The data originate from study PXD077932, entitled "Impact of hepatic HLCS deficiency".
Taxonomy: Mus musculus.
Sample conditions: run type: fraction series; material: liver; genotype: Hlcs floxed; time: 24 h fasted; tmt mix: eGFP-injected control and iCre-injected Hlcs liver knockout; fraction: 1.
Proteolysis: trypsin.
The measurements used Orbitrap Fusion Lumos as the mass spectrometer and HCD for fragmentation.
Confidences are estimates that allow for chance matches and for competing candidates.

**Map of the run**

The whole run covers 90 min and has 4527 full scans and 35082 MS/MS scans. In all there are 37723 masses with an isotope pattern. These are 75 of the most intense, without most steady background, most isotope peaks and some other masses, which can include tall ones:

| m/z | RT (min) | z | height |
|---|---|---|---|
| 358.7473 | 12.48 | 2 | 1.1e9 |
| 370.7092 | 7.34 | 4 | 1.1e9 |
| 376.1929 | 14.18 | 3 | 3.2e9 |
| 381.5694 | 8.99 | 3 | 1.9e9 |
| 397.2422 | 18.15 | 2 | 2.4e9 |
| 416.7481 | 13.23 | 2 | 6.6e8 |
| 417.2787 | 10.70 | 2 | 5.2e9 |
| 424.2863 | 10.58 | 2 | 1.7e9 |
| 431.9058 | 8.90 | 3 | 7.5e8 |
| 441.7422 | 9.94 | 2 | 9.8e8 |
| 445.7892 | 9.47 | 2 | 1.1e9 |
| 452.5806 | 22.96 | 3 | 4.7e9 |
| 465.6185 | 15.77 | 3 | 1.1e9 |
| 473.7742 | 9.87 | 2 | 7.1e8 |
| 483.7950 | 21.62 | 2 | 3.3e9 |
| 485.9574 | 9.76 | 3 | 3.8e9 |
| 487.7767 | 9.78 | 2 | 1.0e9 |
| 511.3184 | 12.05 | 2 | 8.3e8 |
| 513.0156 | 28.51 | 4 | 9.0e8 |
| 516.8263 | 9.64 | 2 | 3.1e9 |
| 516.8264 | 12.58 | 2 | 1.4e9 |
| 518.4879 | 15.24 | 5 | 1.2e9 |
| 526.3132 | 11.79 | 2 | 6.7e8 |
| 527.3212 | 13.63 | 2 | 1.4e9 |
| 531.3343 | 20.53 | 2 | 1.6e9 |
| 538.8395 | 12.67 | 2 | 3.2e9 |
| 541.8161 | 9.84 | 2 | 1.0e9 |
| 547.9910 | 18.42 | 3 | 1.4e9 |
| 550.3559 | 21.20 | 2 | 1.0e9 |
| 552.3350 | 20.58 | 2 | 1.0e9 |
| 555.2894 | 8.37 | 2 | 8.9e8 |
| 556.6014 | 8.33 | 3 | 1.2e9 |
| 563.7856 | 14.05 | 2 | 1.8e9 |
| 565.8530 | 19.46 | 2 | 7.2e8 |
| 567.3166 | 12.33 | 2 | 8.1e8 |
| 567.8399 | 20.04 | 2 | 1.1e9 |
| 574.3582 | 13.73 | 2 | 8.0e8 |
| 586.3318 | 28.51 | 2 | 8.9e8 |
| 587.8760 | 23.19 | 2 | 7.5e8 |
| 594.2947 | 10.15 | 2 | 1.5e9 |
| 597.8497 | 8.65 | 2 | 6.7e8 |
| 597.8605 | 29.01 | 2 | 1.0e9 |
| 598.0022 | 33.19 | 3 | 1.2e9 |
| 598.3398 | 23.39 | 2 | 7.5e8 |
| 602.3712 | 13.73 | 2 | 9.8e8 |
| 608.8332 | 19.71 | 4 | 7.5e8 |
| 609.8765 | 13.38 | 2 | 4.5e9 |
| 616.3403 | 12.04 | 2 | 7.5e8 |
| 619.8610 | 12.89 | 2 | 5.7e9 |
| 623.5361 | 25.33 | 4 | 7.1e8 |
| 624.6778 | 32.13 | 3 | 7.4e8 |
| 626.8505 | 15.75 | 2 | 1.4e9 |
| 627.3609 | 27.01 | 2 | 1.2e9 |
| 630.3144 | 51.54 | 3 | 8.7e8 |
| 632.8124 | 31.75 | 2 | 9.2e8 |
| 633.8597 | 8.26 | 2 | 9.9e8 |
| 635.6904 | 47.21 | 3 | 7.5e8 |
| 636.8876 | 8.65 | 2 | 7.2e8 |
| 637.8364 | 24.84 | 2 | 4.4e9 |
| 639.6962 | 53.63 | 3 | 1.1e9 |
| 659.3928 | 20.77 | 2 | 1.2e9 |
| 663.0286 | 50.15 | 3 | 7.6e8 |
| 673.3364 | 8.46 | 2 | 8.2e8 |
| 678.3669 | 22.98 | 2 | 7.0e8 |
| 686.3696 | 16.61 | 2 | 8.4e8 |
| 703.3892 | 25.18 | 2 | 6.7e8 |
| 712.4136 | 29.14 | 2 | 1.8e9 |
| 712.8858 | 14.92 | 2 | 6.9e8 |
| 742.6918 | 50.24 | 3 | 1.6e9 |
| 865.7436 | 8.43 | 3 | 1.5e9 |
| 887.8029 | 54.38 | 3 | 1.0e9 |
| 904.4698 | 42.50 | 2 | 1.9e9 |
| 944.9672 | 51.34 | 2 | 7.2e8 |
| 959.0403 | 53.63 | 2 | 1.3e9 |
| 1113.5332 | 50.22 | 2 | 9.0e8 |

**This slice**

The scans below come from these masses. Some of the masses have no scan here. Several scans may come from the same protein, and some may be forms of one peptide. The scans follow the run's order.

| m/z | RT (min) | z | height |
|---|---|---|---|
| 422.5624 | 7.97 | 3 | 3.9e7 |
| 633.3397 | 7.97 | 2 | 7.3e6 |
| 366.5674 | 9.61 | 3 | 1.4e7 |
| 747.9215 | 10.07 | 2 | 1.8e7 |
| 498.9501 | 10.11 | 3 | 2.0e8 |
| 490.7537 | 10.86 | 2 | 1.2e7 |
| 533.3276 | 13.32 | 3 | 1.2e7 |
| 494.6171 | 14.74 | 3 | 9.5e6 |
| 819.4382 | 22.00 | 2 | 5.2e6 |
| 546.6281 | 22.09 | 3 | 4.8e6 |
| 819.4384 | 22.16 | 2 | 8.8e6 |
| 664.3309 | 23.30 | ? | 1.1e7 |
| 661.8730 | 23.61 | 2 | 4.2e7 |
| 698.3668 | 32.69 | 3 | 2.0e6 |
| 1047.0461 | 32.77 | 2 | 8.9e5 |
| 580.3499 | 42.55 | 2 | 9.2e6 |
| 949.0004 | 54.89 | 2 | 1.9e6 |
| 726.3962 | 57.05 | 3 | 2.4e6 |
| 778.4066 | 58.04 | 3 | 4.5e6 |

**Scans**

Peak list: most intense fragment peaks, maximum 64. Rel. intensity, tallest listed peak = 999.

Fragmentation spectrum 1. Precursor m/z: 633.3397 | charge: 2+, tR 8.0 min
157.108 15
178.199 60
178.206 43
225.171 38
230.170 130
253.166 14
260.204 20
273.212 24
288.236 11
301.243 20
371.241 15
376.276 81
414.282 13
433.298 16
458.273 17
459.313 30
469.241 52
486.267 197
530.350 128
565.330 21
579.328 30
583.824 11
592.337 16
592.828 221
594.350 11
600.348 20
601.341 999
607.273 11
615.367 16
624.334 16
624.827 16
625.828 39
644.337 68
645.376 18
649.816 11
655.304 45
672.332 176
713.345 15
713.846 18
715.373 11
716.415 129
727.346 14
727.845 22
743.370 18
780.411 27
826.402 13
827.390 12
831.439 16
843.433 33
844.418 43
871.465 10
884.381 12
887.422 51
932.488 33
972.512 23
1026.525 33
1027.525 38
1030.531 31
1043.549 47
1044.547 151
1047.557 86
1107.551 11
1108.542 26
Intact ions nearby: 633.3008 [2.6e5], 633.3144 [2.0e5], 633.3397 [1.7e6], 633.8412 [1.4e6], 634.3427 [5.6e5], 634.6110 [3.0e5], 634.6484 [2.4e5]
Candidate: RLTDADAM(ox)K(tmt) - secure
Interpreted peaks: cleaved tag = 230.17, b(2)-NH3 = 253.17, b(3) = 371.24, y(1) = 376.28, a(4) = 458.27, y(2)-CH4SO = 459.31, b(4)-NH3 = 469.24, b(4) = 486.27, y(3)-CH4SO = 530.35, y(3) = 594.35, precursor-CH4SO 2+ = 601.34, precursor-H2O 2+ = 624.33, precursor-NH3 2+ = 624.83, a(6) = 644.34, y(4)-CH4SO = 645.38, b(6)-NH3 = 655.30, b(6) = 672.33, a(7) = 715.37, y(5)-CH4SO = 716.42, b(7) = 743.37, y(5) = 780.41, b(8)-CH4SO = 826.40, y(6)-CH4SO = 831.44, y(7)-CH4SO = 932.49

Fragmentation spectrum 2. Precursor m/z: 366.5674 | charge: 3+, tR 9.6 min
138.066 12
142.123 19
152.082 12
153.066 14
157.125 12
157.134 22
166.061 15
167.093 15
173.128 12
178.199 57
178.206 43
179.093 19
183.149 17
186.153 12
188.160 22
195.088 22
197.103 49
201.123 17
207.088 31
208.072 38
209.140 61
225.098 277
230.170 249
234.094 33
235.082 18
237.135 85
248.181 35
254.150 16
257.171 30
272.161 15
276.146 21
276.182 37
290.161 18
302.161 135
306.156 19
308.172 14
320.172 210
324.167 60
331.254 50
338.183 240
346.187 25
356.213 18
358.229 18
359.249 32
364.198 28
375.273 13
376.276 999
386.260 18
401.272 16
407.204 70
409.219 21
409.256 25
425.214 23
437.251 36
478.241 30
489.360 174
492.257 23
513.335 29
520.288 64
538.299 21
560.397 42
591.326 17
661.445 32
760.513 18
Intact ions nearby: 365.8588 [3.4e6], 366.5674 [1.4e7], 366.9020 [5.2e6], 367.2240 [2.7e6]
Candidate: LSHVTALK(tmt) - secure
Interpreted peaks: a(2) = 173.13, int. SH-CO = 197.10, b(2) = 201.12, int. SH-H2O = 207.09, int. HV-CO = 209.14, int. SH = 225.10, cleaved tag = 230.17, int. HV = 237.14, int. VTA-H2O = 254.15, int. VTA = 272.16, int. SHV-H2O = 306.16, b(3)-H2O = 320.17, int. SHV = 324.17, b(3) = 338.18, y(1)-NH3 = 359.25, y(1) = 376.28, int. HVTA = 409.22, a(4) = 409.26, int. SHVT = 425.21, b(4) = 437.25, y(2) = 489.36, b(5)-H2O = 520.29, b(5) = 538.30, y(3) = 560.40, b(6)-H2O = 591.33, y(4) = 661.45, y(5) = 760.51

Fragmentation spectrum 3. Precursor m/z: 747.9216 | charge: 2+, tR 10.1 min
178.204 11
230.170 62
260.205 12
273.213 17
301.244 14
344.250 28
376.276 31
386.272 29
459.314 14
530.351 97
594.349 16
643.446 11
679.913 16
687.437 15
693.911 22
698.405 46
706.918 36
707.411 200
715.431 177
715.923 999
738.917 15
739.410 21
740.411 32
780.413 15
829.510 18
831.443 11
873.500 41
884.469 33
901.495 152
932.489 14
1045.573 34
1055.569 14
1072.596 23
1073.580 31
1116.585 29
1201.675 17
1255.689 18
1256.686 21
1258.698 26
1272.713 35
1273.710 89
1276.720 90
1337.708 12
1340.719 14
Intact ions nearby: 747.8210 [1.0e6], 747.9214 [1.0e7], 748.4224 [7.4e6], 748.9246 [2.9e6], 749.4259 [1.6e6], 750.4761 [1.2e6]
Against scan 1, this peptide measures about 229.16 Da heavier. The peaks in common include scan 1's y(1), y(3) and y(5). Moved by the same mass: scan 1's b(4) to 715.43, b(6) to 901.50.
Candidate: (tmt)-RLTDADAM(ox)K(tmt) - secure
Interpreted peaks: cleaved tag = 230.17, y(1) = 376.28, b(1) = 386.27, y(2)-CH4SO = 459.31, y(3)-CH4SO = 530.35, y(3) = 594.35, a(4) = 687.44, b(4)-NH3 = 698.41, b(4) = 715.43, precursor-CH4SO 2+ = 715.92, precursor-H2O 2+ = 738.92, precursor-NH3 2+ = 739.41, y(5) = 780.41, y(6)-CH4SO = 831.44, a(6) = 873.50, b(6)-NH3 = 884.47, b(6) = 901.50, y(7)-CH4SO = 932.49, y(8)-CH4SO = 1045.57, b(8)-CH4SO = 1055.57

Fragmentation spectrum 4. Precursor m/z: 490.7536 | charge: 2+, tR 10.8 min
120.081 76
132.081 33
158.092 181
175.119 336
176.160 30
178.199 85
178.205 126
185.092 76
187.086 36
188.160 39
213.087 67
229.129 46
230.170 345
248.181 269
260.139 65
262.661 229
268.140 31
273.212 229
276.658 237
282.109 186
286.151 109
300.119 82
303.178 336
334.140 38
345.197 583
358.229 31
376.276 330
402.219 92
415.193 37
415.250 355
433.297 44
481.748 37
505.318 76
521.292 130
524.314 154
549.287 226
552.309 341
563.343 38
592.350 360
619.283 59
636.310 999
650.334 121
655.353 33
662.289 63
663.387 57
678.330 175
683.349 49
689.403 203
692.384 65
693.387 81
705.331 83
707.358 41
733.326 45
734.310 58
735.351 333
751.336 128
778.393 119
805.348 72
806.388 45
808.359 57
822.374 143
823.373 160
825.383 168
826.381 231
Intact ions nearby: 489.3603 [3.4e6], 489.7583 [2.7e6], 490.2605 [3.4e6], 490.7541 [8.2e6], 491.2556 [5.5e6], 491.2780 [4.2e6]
Candidate: (tmt)-N(deam)GFEGAR - secure
Interpreted peaks: imm F = 120.08, y(1)-NH3 = 158.09, y(1) = 175.12, y(2)-NH3 = 229.13, cleaved tag = 230.17, y(3)-NH3 = 286.15, y(3) = 303.18, int. GFE = 334.14, b(1) = 345.20, b(2) = 402.22, y(4)-NH3 = 415.19, precursor-H2O 2+ = 481.75, a(3) = 521.29, b(3) = 549.29, y(6)-NH3 = 619.28, y(6) = 636.31, a(4) = 650.33, b(4) = 678.33, a(5) = 707.36, b(5) = 735.35, a(6) = 778.39, b(6) = 806.39

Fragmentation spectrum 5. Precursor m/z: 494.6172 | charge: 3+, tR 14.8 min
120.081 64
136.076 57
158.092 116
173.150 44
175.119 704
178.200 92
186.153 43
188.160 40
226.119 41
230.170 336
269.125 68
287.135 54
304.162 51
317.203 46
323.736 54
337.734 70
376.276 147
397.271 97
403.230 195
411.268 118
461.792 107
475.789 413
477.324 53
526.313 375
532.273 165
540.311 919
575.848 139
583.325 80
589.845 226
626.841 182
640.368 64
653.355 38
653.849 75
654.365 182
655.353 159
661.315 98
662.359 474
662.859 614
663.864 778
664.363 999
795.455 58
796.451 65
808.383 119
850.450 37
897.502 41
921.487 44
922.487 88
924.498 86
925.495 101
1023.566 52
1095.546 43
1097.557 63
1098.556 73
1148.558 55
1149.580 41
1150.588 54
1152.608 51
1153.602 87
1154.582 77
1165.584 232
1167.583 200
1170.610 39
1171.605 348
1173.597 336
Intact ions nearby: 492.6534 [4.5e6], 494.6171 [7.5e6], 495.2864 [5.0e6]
Candidate: (tmt)-SK(tmt)FEEVER - secure
Interpreted peaks: imm F = 120.08, y(1)-NH3 = 158.09, y(1) = 175.12, cleaved tag = 230.17, y(2)-NH3 = 287.14, y(2) = 304.16, b(1) = 317.20, b(2) 2+ = 337.73, y(3) = 403.23, b(3) 2+ = 411.27, b(4) 2+ = 475.79, y(4) = 532.27, b(5) 2+ = 540.31, y(7) 2+ = 583.33, b(6) 2+ = 589.85, b(7) 2+ = 654.37, y(5) = 661.32, y(6) = 808.38

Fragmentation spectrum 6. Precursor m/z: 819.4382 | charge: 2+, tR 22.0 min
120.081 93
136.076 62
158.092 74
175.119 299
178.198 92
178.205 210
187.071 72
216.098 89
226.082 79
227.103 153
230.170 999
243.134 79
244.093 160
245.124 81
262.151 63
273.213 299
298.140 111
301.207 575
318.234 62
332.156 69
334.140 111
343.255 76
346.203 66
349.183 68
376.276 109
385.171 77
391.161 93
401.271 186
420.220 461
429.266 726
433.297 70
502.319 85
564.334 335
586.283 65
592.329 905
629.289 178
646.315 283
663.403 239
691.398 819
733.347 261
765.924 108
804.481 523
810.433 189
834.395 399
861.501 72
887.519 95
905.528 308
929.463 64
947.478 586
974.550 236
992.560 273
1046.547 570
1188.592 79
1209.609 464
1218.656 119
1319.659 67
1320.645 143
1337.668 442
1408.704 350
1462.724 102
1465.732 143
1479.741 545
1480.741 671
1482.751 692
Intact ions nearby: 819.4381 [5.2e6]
Candidate: (tmt)-AQYVLTSPEASSR - secure
Interpreted peaks: imm Y = 136.08, y(1)-NH3 = 158.09, y(1) = 175.12, int. PE = 227.10, cleaved tag = 230.17, y(2)-NH3 = 245.12, y(2) = 262.15, a(1) = 273.21, int. PEA = 298.14, b(1) = 301.21, y(3)-NH3 = 332.16, y(3) = 349.18, int. SPEA = 385.17, a(2) = 401.27, y(4) = 420.22, b(2) = 429.27, a(3) = 564.33, b(3) = 592.33, y(6)-NH3 = 629.29, y(6) = 646.32, a(4) = 663.40, b(4) = 691.40, y(7) = 733.35, b(5) = 804.48, precursor-H2O 2+ = 810.43, y(8) = 834.40, b(6)-H2O = 887.52, b(6) = 905.53, y(9)-H2O = 929.46, y(9) = 947.48, b(7)-H2O = 974.55, b(7) = 992.56, y(10) = 1046.55, y(11) = 1209.61, b(9) = 1218.66, y(12)-H2O = 1319.66, y(12)-NH3 = 1320.65, y(12) = 1337.67

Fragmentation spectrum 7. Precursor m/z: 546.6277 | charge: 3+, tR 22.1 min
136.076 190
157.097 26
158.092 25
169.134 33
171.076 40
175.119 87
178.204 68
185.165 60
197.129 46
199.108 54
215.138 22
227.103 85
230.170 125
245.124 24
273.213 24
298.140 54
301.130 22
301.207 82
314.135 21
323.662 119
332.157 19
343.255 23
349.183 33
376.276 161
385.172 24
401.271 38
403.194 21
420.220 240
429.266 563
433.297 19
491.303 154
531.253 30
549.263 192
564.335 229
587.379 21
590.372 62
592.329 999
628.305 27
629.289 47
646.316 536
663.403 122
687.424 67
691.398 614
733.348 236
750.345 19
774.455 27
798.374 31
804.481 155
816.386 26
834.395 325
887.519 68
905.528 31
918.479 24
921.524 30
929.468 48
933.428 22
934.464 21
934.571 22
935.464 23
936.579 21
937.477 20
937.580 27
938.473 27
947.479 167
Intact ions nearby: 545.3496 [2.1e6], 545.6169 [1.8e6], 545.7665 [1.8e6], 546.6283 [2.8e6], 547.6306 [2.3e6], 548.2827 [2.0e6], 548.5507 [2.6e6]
The same neutral mass as scan 6, at another charge and at about the same time. Shared peaks include that scan's b(6), y(1), y(3), y(4), y(6), y(7), y(8) and y(9).
Candidate: (tmt)-AQYVLTSPEASSR - secure
Interpreted peaks: imm Y = 136.08, y(1)-NH3 = 158.09, y(1) = 175.12, int. LT-H2O = 197.13, int. PE-CO = 199.11, int. LT = 215.14, int. PE = 227.10, cleaved tag = 230.17, y(2)-NH3 = 245.12, a(1) = 273.21, int. PEA = 298.14, b(1) = 301.21, int. SPE = 314.14, y(6) 2+ = 323.66, y(3)-NH3 = 332.16, y(3) = 349.18, int. SPEA = 385.17, a(2) = 401.27, y(4)-NH3 = 403.19, y(4) = 420.22, b(2) = 429.27, y(5)-H2O = 531.25, y(5) = 549.26, a(3) = 564.34, b(3) = 592.33, y(6)-H2O = 628.31, y(6)-NH3 = 629.29, y(6) = 646.32, a(4) = 663.40, b(4) = 691.40, y(7) = 733.35, b(5) = 804.48, y(8)-H2O = 816.39, y(8) = 834.40, b(6)-H2O = 887.52, b(6) = 905.53, y(9)-H2O = 929.47, y(9) = 947.48

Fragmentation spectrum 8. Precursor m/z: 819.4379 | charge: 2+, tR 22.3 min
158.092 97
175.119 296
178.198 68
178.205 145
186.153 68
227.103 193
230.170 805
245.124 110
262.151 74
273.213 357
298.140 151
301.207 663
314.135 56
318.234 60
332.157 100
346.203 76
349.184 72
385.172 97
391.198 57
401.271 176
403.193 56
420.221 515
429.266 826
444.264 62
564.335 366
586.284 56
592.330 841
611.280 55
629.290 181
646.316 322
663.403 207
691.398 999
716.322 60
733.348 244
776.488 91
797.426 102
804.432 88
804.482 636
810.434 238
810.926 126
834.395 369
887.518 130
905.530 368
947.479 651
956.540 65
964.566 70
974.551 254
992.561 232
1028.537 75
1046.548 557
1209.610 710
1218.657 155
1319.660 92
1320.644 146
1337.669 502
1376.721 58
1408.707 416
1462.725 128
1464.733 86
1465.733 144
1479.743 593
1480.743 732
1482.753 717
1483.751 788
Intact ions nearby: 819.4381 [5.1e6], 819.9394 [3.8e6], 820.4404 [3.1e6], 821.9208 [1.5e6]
Same neutral mass as scan 7, in a different charge state and at about the same time. Recurring here: scan 7's b(6), y(1), y(3), y(4), y(6), y(7), y(8) and y(9).
Candidate: (tmt)-AQYVLTSPEASSR - secure
Interpreted peaks: y(1)-NH3 = 158.09, y(1) = 175.12, int. PE = 227.10, cleaved tag = 230.17, y(2)-NH3 = 245.12, y(2) = 262.15, a(1) = 273.21, int. PEA = 298.14, b(1) = 301.21, int. SPE = 314.14, y(3)-NH3 = 332.16, y(3) = 349.18, int. SPEA = 385.17, int. QYV = 391.20, a(2) = 401.27, y(4)-NH3 = 403.19, y(4) = 420.22, b(2) = 429.27, a(3) = 564.34, b(3) = 592.33, y(6)-NH3 = 629.29, y(6) = 646.32, a(4) = 663.40, b(4) = 691.40, y(7)-NH3 = 716.32, y(7) = 733.35, a(5) = 776.49, b(5) = 804.48, precursor-H2O 2+ = 810.43, precursor-NH3 2+ = 810.93, y(8) = 834.40, b(6)-H2O = 887.52, b(6) = 905.53, y(9) = 947.48, a(7) = 964.57, b(7)-H2O = 974.55, b(7) = 992.56, y(10)-H2O = 1028.54, y(10) = 1046.55, y(11) = 1209.61, b(9) = 1218.66, y(12)-H2O = 1319.66, y(12)-NH3 = 1320.64, y(12) = 1337.67, b(11) = 1376.72

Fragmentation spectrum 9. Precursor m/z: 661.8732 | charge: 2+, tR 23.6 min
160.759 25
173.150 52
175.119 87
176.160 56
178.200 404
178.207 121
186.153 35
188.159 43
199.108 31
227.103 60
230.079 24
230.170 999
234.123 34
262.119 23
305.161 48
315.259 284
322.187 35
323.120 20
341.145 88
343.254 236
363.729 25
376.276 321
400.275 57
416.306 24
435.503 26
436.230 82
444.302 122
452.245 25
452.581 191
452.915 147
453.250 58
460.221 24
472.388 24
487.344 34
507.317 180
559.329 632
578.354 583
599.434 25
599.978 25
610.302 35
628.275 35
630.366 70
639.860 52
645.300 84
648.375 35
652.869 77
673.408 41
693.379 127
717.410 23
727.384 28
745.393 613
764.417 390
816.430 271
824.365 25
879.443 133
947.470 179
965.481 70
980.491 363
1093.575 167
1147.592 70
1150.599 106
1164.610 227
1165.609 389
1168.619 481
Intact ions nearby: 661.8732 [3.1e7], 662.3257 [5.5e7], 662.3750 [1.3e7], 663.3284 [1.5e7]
Candidate: (tmt)-LTDADAMK(tmt) - secure
Interpreted peaks: cleaved tag = 230.17, a(1) = 315.26, b(1) = 343.25, y(1) = 376.28, a(2) = 416.31, b(2) = 444.30, y(2) = 507.32, b(3) = 559.33, y(3) = 578.35, b(4) = 630.37, precursor-H2O 2+ = 652.87, y(4) = 693.38, b(5)-H2O = 727.38, b(5) = 745.39, y(5) = 764.42, b(6) = 816.43, y(6) = 879.44, b(7) = 947.47, y(7) = 980.49

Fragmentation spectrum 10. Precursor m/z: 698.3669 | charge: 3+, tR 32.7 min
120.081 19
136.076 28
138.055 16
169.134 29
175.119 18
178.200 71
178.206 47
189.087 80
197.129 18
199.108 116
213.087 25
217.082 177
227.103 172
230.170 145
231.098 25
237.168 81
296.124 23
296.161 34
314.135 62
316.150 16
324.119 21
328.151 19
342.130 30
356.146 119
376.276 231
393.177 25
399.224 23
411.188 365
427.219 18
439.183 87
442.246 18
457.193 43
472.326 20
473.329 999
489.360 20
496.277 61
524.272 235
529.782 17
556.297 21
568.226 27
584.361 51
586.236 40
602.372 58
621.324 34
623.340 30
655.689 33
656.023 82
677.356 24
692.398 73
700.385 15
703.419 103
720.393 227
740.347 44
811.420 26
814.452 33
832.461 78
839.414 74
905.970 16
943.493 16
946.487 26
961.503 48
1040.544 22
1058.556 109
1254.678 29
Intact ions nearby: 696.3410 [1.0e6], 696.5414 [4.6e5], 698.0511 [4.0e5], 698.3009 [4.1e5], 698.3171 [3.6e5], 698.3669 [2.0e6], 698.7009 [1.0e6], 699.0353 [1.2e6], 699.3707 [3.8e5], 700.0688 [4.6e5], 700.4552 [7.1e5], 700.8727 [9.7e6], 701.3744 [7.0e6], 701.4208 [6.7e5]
Candidate: SEVPPTDIPVPEETEPK(tmt) - secure
Interpreted peaks: int. VP-CO = 169.13, a(2) = 189.09, int. VP = 197.13, int. PT = 199.11, int. ET-H2O = 213.09, b(2) = 217.08, int. PE = 227.10, cleaved tag = 230.17, int. ET = 231.10, y(2) 2+ = 237.17, int. PTD-H2O = 296.12, int. PPT = 296.16, int. PTD = 314.14, b(3) = 316.15, int. TEP = 328.15, int. PEE = 356.15, y(1) = 376.28, int. PPTD = 411.19, int. PTDI = 427.22, int. PEET = 457.19, y(2) = 473.33, int. PPTDI = 524.27, y(7) 2+ = 529.78, y(3)-H2O = 584.36, int. PEETE = 586.24, y(3) = 602.37, int. PPTDIP = 621.32, int. PTDIPV = 623.34, y(4) = 703.42, a(8) = 811.42, y(5)-H2O = 814.45, y(5) = 832.46, b(8) = 839.41, y(6)-H2O = 943.49, y(6) = 961.50, y(7)-H2O = 1040.54, y(7) = 1058.56, y(9) = 1254.68

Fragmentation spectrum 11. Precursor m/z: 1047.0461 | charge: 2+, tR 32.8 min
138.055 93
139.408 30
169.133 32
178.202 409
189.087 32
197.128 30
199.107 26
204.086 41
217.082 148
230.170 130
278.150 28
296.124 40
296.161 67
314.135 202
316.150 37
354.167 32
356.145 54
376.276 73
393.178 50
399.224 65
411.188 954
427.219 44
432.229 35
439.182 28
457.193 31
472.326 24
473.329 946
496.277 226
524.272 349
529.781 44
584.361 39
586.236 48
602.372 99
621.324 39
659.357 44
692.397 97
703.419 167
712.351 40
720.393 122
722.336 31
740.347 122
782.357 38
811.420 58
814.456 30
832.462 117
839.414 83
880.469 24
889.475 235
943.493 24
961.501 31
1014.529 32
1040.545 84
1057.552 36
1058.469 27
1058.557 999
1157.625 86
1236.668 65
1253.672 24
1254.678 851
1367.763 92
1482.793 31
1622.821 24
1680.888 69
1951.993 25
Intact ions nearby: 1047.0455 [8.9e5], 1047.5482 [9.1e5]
The same neutral mass as scan 10, in a different charge state and at about the same time. Shared peaks include scan 10's y(1), y(2), y(3), y(4), y(5), y(6), y(7) and y(9).
Candidate: SEVPPTDIPVPEETEPK(tmt) - secure
Interpreted peaks: int. VP-CO = 169.13, a(2) = 189.09, int. VP = 197.13, int. PT = 199.11, b(2) = 217.08, cleaved tag = 230.17, int. PPT-H2O = 278.15, int. PTD-H2O = 296.12, int. PPT = 296.16, int. PTD = 314.14, b(3) = 316.15, int. PEE = 356.15, y(1) = 376.28, int. PPTD = 411.19, int. PTDI = 427.22, int. PEET = 457.19, y(2) = 473.33, int. PPTDI = 524.27, y(3)-H2O = 584.36, int. PEETE = 586.24, y(3) = 602.37, int. PPTDIP = 621.32, y(4) = 703.42, a(8) = 811.42, y(5)-H2O = 814.46, y(5) = 832.46, b(8) = 839.41, y(14)-H2O 2+ = 880.47, y(14) 2+ = 889.48, y(6)-H2O = 943.49, y(6) = 961.50, y(7)-H2O = 1040.55, y(7) = 1058.56, y(8) = 1157.63, y(9)-H2O = 1236.67, y(9) = 1254.68, y(10) = 1367.76, y(11) = 1482.79, y(13) = 1680.89

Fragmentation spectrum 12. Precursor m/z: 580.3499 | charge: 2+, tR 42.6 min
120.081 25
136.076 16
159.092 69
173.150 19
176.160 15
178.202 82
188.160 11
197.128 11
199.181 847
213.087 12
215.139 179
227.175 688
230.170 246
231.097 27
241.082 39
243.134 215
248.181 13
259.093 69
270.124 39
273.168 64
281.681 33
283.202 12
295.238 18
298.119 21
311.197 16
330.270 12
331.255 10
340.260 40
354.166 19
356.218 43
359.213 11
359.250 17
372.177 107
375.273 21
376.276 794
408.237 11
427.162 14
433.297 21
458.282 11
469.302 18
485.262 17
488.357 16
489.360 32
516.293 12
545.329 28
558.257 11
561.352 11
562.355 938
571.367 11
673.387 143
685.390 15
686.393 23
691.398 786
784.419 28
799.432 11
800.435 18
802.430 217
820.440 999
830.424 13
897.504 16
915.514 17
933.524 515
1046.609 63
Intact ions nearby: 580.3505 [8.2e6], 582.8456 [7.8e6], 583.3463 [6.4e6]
Candidate: ILIEEWK(tmt) - secure
Interpreted peaks: imm W = 159.09, a(2) = 199.18, int. IE-CO = 215.14, b(2) = 227.18, cleaved tag = 230.17, int. EE-CO = 231.10, int. EE-H2O = 241.08, int. IE = 243.13, int. EE = 259.09, b(3) = 340.26, int. IEE-H2O = 354.17, int. LIE = 356.22, y(1)-NH3 = 359.25, int. IEE = 372.18, y(1) = 376.28, b(4) = 469.30, int. LIEE = 485.26, y(2)-NH3 = 545.33, int. IEEW = 558.26, y(2) = 562.36, y(3)-H2O = 673.39, y(3) = 691.40, b(6) = 784.42, y(4)-H2O = 802.43, y(4) = 820.44, y(5)-H2O = 915.51, y(5) = 933.52, y(6) = 1046.61

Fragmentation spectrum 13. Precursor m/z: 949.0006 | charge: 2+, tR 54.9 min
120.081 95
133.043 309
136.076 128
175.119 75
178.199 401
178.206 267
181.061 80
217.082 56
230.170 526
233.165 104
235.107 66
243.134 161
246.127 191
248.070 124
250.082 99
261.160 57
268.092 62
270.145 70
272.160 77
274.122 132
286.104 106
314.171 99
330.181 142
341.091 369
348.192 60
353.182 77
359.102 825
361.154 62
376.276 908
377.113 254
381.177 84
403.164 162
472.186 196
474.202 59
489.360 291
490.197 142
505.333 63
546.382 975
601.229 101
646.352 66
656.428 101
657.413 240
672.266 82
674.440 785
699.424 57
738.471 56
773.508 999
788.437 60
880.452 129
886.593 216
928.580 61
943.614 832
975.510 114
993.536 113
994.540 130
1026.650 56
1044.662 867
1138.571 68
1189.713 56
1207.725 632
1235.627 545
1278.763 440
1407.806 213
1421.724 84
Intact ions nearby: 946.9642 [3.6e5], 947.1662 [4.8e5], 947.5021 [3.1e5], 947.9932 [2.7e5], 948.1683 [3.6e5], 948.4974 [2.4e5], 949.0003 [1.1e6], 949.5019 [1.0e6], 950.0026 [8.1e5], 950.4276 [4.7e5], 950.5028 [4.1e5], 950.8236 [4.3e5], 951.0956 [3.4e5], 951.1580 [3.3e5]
Candidate: ESC(cam)LEAYTGIVQGLK(tmt) - secure
Interpreted peaks: imm C(cam) = 133.04, imm Y = 136.08, b(2) = 217.08, cleaved tag = 230.17, int. AY = 235.11, int. LE = 243.13, int. C(cam)L-CO = 246.13, int. SC(cam) = 248.07, int. TGI = 272.16, int. C(cam)L = 274.12, int. LEA = 314.17, b(3)-H2O = 359.10, int. SC(cam)L = 361.15, y(1) = 376.28, b(3) = 377.11, int. C(cam)LE = 403.16, b(4)-H2O = 472.19, int. C(cam)LEA = 474.20, y(2) = 489.36, b(4) = 490.20, y(3) = 546.38, b(5)-H2O = 601.23, y(4)-H2O = 656.43, y(4)-NH3 = 657.41, b(6)-H2O = 672.27, y(4) = 674.44, y(5) = 773.51, y(6) = 886.59, y(7) = 943.61, y(8)-H2O = 1026.65, y(8) = 1044.66, y(9)-H2O = 1189.71, y(9) = 1207.73, y(10) = 1278.76, y(11) = 1407.81

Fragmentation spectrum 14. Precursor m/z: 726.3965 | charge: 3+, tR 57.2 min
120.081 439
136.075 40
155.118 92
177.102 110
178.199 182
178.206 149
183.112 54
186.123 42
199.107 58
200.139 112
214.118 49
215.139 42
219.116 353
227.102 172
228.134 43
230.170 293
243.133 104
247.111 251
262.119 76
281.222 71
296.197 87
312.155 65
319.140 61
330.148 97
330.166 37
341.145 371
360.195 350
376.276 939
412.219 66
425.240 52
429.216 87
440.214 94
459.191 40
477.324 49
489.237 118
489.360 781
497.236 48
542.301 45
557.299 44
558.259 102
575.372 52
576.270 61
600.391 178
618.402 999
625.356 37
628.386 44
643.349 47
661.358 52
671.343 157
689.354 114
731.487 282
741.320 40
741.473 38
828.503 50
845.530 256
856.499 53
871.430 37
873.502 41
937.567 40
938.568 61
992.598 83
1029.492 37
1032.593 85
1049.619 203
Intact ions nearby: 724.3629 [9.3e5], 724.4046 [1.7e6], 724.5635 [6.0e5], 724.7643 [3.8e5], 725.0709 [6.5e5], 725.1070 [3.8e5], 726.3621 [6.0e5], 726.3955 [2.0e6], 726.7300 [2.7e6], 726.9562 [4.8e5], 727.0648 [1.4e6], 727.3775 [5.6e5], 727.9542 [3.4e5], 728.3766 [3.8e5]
Candidate: M(ox)VLESLPENVGFNIEIK(tmt) - secure
Interpreted peaks: imm F = 120.08, b(2)-CH4SO = 183.11, int. NV-CO = 186.12, int. PE-CO = 199.11, int. NI-CO = 200.14, int. NV = 214.12, int. LE-CO = 215.14, a(2) = 219.12, int. PE = 227.10, int. NI = 228.13, cleaved tag = 230.17, int. LE = 243.13, b(2) = 247.11, int. FN = 262.12, b(3)-CH4SO = 296.20, int. LES-H2O = 312.16, int. GFN = 319.14, int. LES = 330.17, int. PEN = 341.15, b(3) = 360.20, y(1) = 376.28, b(4)-CH4SO = 425.24, int. PENV = 440.21, b(4) = 489.24, y(2) = 489.36, int. PENVG = 497.24, b(5)-H2O = 558.26, b(5) = 576.27, y(3)-H2O = 600.39, y(3) = 618.40, b(6)-CH4SO = 625.36, a(6) = 661.36, b(6)-H2O = 671.34, b(6) = 689.35, y(4) = 731.49, y(5)-NH3 = 828.50, y(5) = 845.53, y(6) = 992.60, b(9) = 1029.49, y(7)-NH3 = 1032.59, y(7) = 1049.62

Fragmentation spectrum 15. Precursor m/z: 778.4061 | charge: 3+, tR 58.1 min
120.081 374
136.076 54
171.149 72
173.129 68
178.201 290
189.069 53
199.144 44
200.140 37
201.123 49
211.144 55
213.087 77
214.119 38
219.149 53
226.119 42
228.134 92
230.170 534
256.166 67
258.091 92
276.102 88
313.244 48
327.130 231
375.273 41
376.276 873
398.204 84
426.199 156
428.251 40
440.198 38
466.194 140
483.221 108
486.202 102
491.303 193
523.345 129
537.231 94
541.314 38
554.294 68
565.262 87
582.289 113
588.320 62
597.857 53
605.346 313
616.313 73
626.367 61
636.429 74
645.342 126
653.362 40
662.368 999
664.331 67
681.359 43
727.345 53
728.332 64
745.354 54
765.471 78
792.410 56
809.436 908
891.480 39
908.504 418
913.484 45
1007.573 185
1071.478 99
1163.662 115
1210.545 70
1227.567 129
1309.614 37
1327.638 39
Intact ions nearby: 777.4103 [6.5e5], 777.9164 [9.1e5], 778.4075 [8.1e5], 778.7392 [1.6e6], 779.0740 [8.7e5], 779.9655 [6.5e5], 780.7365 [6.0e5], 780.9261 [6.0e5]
Candidate: GMSLNLEPDNVGVVVFGNDK(tmt) - secure
Interpreted peaks: imm F = 120.08, int. VV-CO = 171.15, int. SL-CO = 173.13, b(2) = 189.07, int. VV = 199.14, int. LN-CO = 200.14, int. SL = 201.12, int. PD = 213.09, int. NV = 214.12, int. LN = 228.13, cleaved tag = 230.17, int. VGV = 256.17, b(3)-H2O = 258.09, b(3) = 276.10, int. PDN = 327.13, y(1) = 376.28, int. PDNV = 426.20, int. SLNL = 428.25, int. PDNVG = 483.22, b(5)-NH3 = 486.20, y(2) = 491.30, int. PDNVGV = 582.29, y(3)-NH3 = 588.32, y(3) = 605.35, b(6) = 616.31, y(4)-NH3 = 645.34, y(4) = 662.37, b(7)-H2O = 727.35, b(7)-NH3 = 728.33, b(7) = 745.35, y(5)-NH3 = 792.41, y(5) = 809.44, y(6)-NH3 = 891.48, y(6) = 908.50, y(7) = 1007.57, b(10) = 1071.48, y(9) = 1163.66, b(12)-NH3 = 1210.55, b(12) = 1227.57, b(13)-NH3 = 1309.61

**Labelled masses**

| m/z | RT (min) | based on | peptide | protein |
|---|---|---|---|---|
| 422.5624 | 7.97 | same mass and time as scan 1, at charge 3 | RLTDADAM(ox)K(tmt) | Atp5f1a |
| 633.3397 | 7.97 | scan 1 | RLTDADAM(ox)K(tmt) | Atp5f1a |
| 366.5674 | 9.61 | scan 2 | LSHVTALK(tmt) | Gpcpd1 |
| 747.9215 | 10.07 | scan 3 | (tmt)-RLTDADAM(ox)K(tmt) | Atp5f1a |
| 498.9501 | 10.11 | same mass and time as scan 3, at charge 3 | (tmt)-RLTDADAM(ox)K(tmt) | Atp5f1a |
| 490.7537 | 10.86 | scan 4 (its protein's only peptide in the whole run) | (tmt)-N(deam)GFEGAR | Pir (rests on one peptide) |
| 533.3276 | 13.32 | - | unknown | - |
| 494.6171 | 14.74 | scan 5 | (tmt)-SK(tmt)FEEVER | Prkcsh |
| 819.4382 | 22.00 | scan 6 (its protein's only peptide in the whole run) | (tmt)-AQYVLTSPEASSR | Gpld1 (rests on one peptide) |
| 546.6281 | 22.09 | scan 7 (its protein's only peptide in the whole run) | (tmt)-AQYVLTSPEASSR | Gpld1 (rests on one peptide) |
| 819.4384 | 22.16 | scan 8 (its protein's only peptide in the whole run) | (tmt)-AQYVLTSPEASSR | Gpld1 (rests on one peptide) |
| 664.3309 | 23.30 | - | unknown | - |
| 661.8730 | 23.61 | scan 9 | (tmt)-LTDADAMK(tmt) | Atp5f1a |
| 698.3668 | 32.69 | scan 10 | SEVPPTDIPVPEETEPK(tmt) | Prkcsh |
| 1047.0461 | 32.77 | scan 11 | SEVPPTDIPVPEETEPK(tmt) | Prkcsh |
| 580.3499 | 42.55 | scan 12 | ILIEEWK(tmt) | Prkcsh |
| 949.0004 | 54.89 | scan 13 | ESC(cam)LEAYTGIVQGLK(tmt) | Kpnb1 |
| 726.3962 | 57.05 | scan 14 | M(ox)VLESLPENVGFNIEIK(tmt) | Gpcpd1 |
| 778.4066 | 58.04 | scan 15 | GMSLNLEPDNVGVVVFGNDK(tmt) | Atp5f1a |

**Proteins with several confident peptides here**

- Scans 1, 3, 9 and 15: 3 peptides of ATP synthase F(1) complex subunit alpha, mitochondrial (Atp5f1a, Q03265). These scans cover residues 104-123 and 262-270 of its 553 residues.
- Scans 2 and 14: 2 peptides of Glycerophosphocholine phosphodiesterase GPCPD1 (Gpcpd1, Q8C0L9). These scans cover residues 413-420 and 446-462 of its 675 residues.
- Scans 5, 10, 11 and 12: 3 peptides of Glucosidase 2 subunit beta (Prkcsh, O08795). These scans cover residues 143-149, 282-298 and 368-375 of its 521 residues.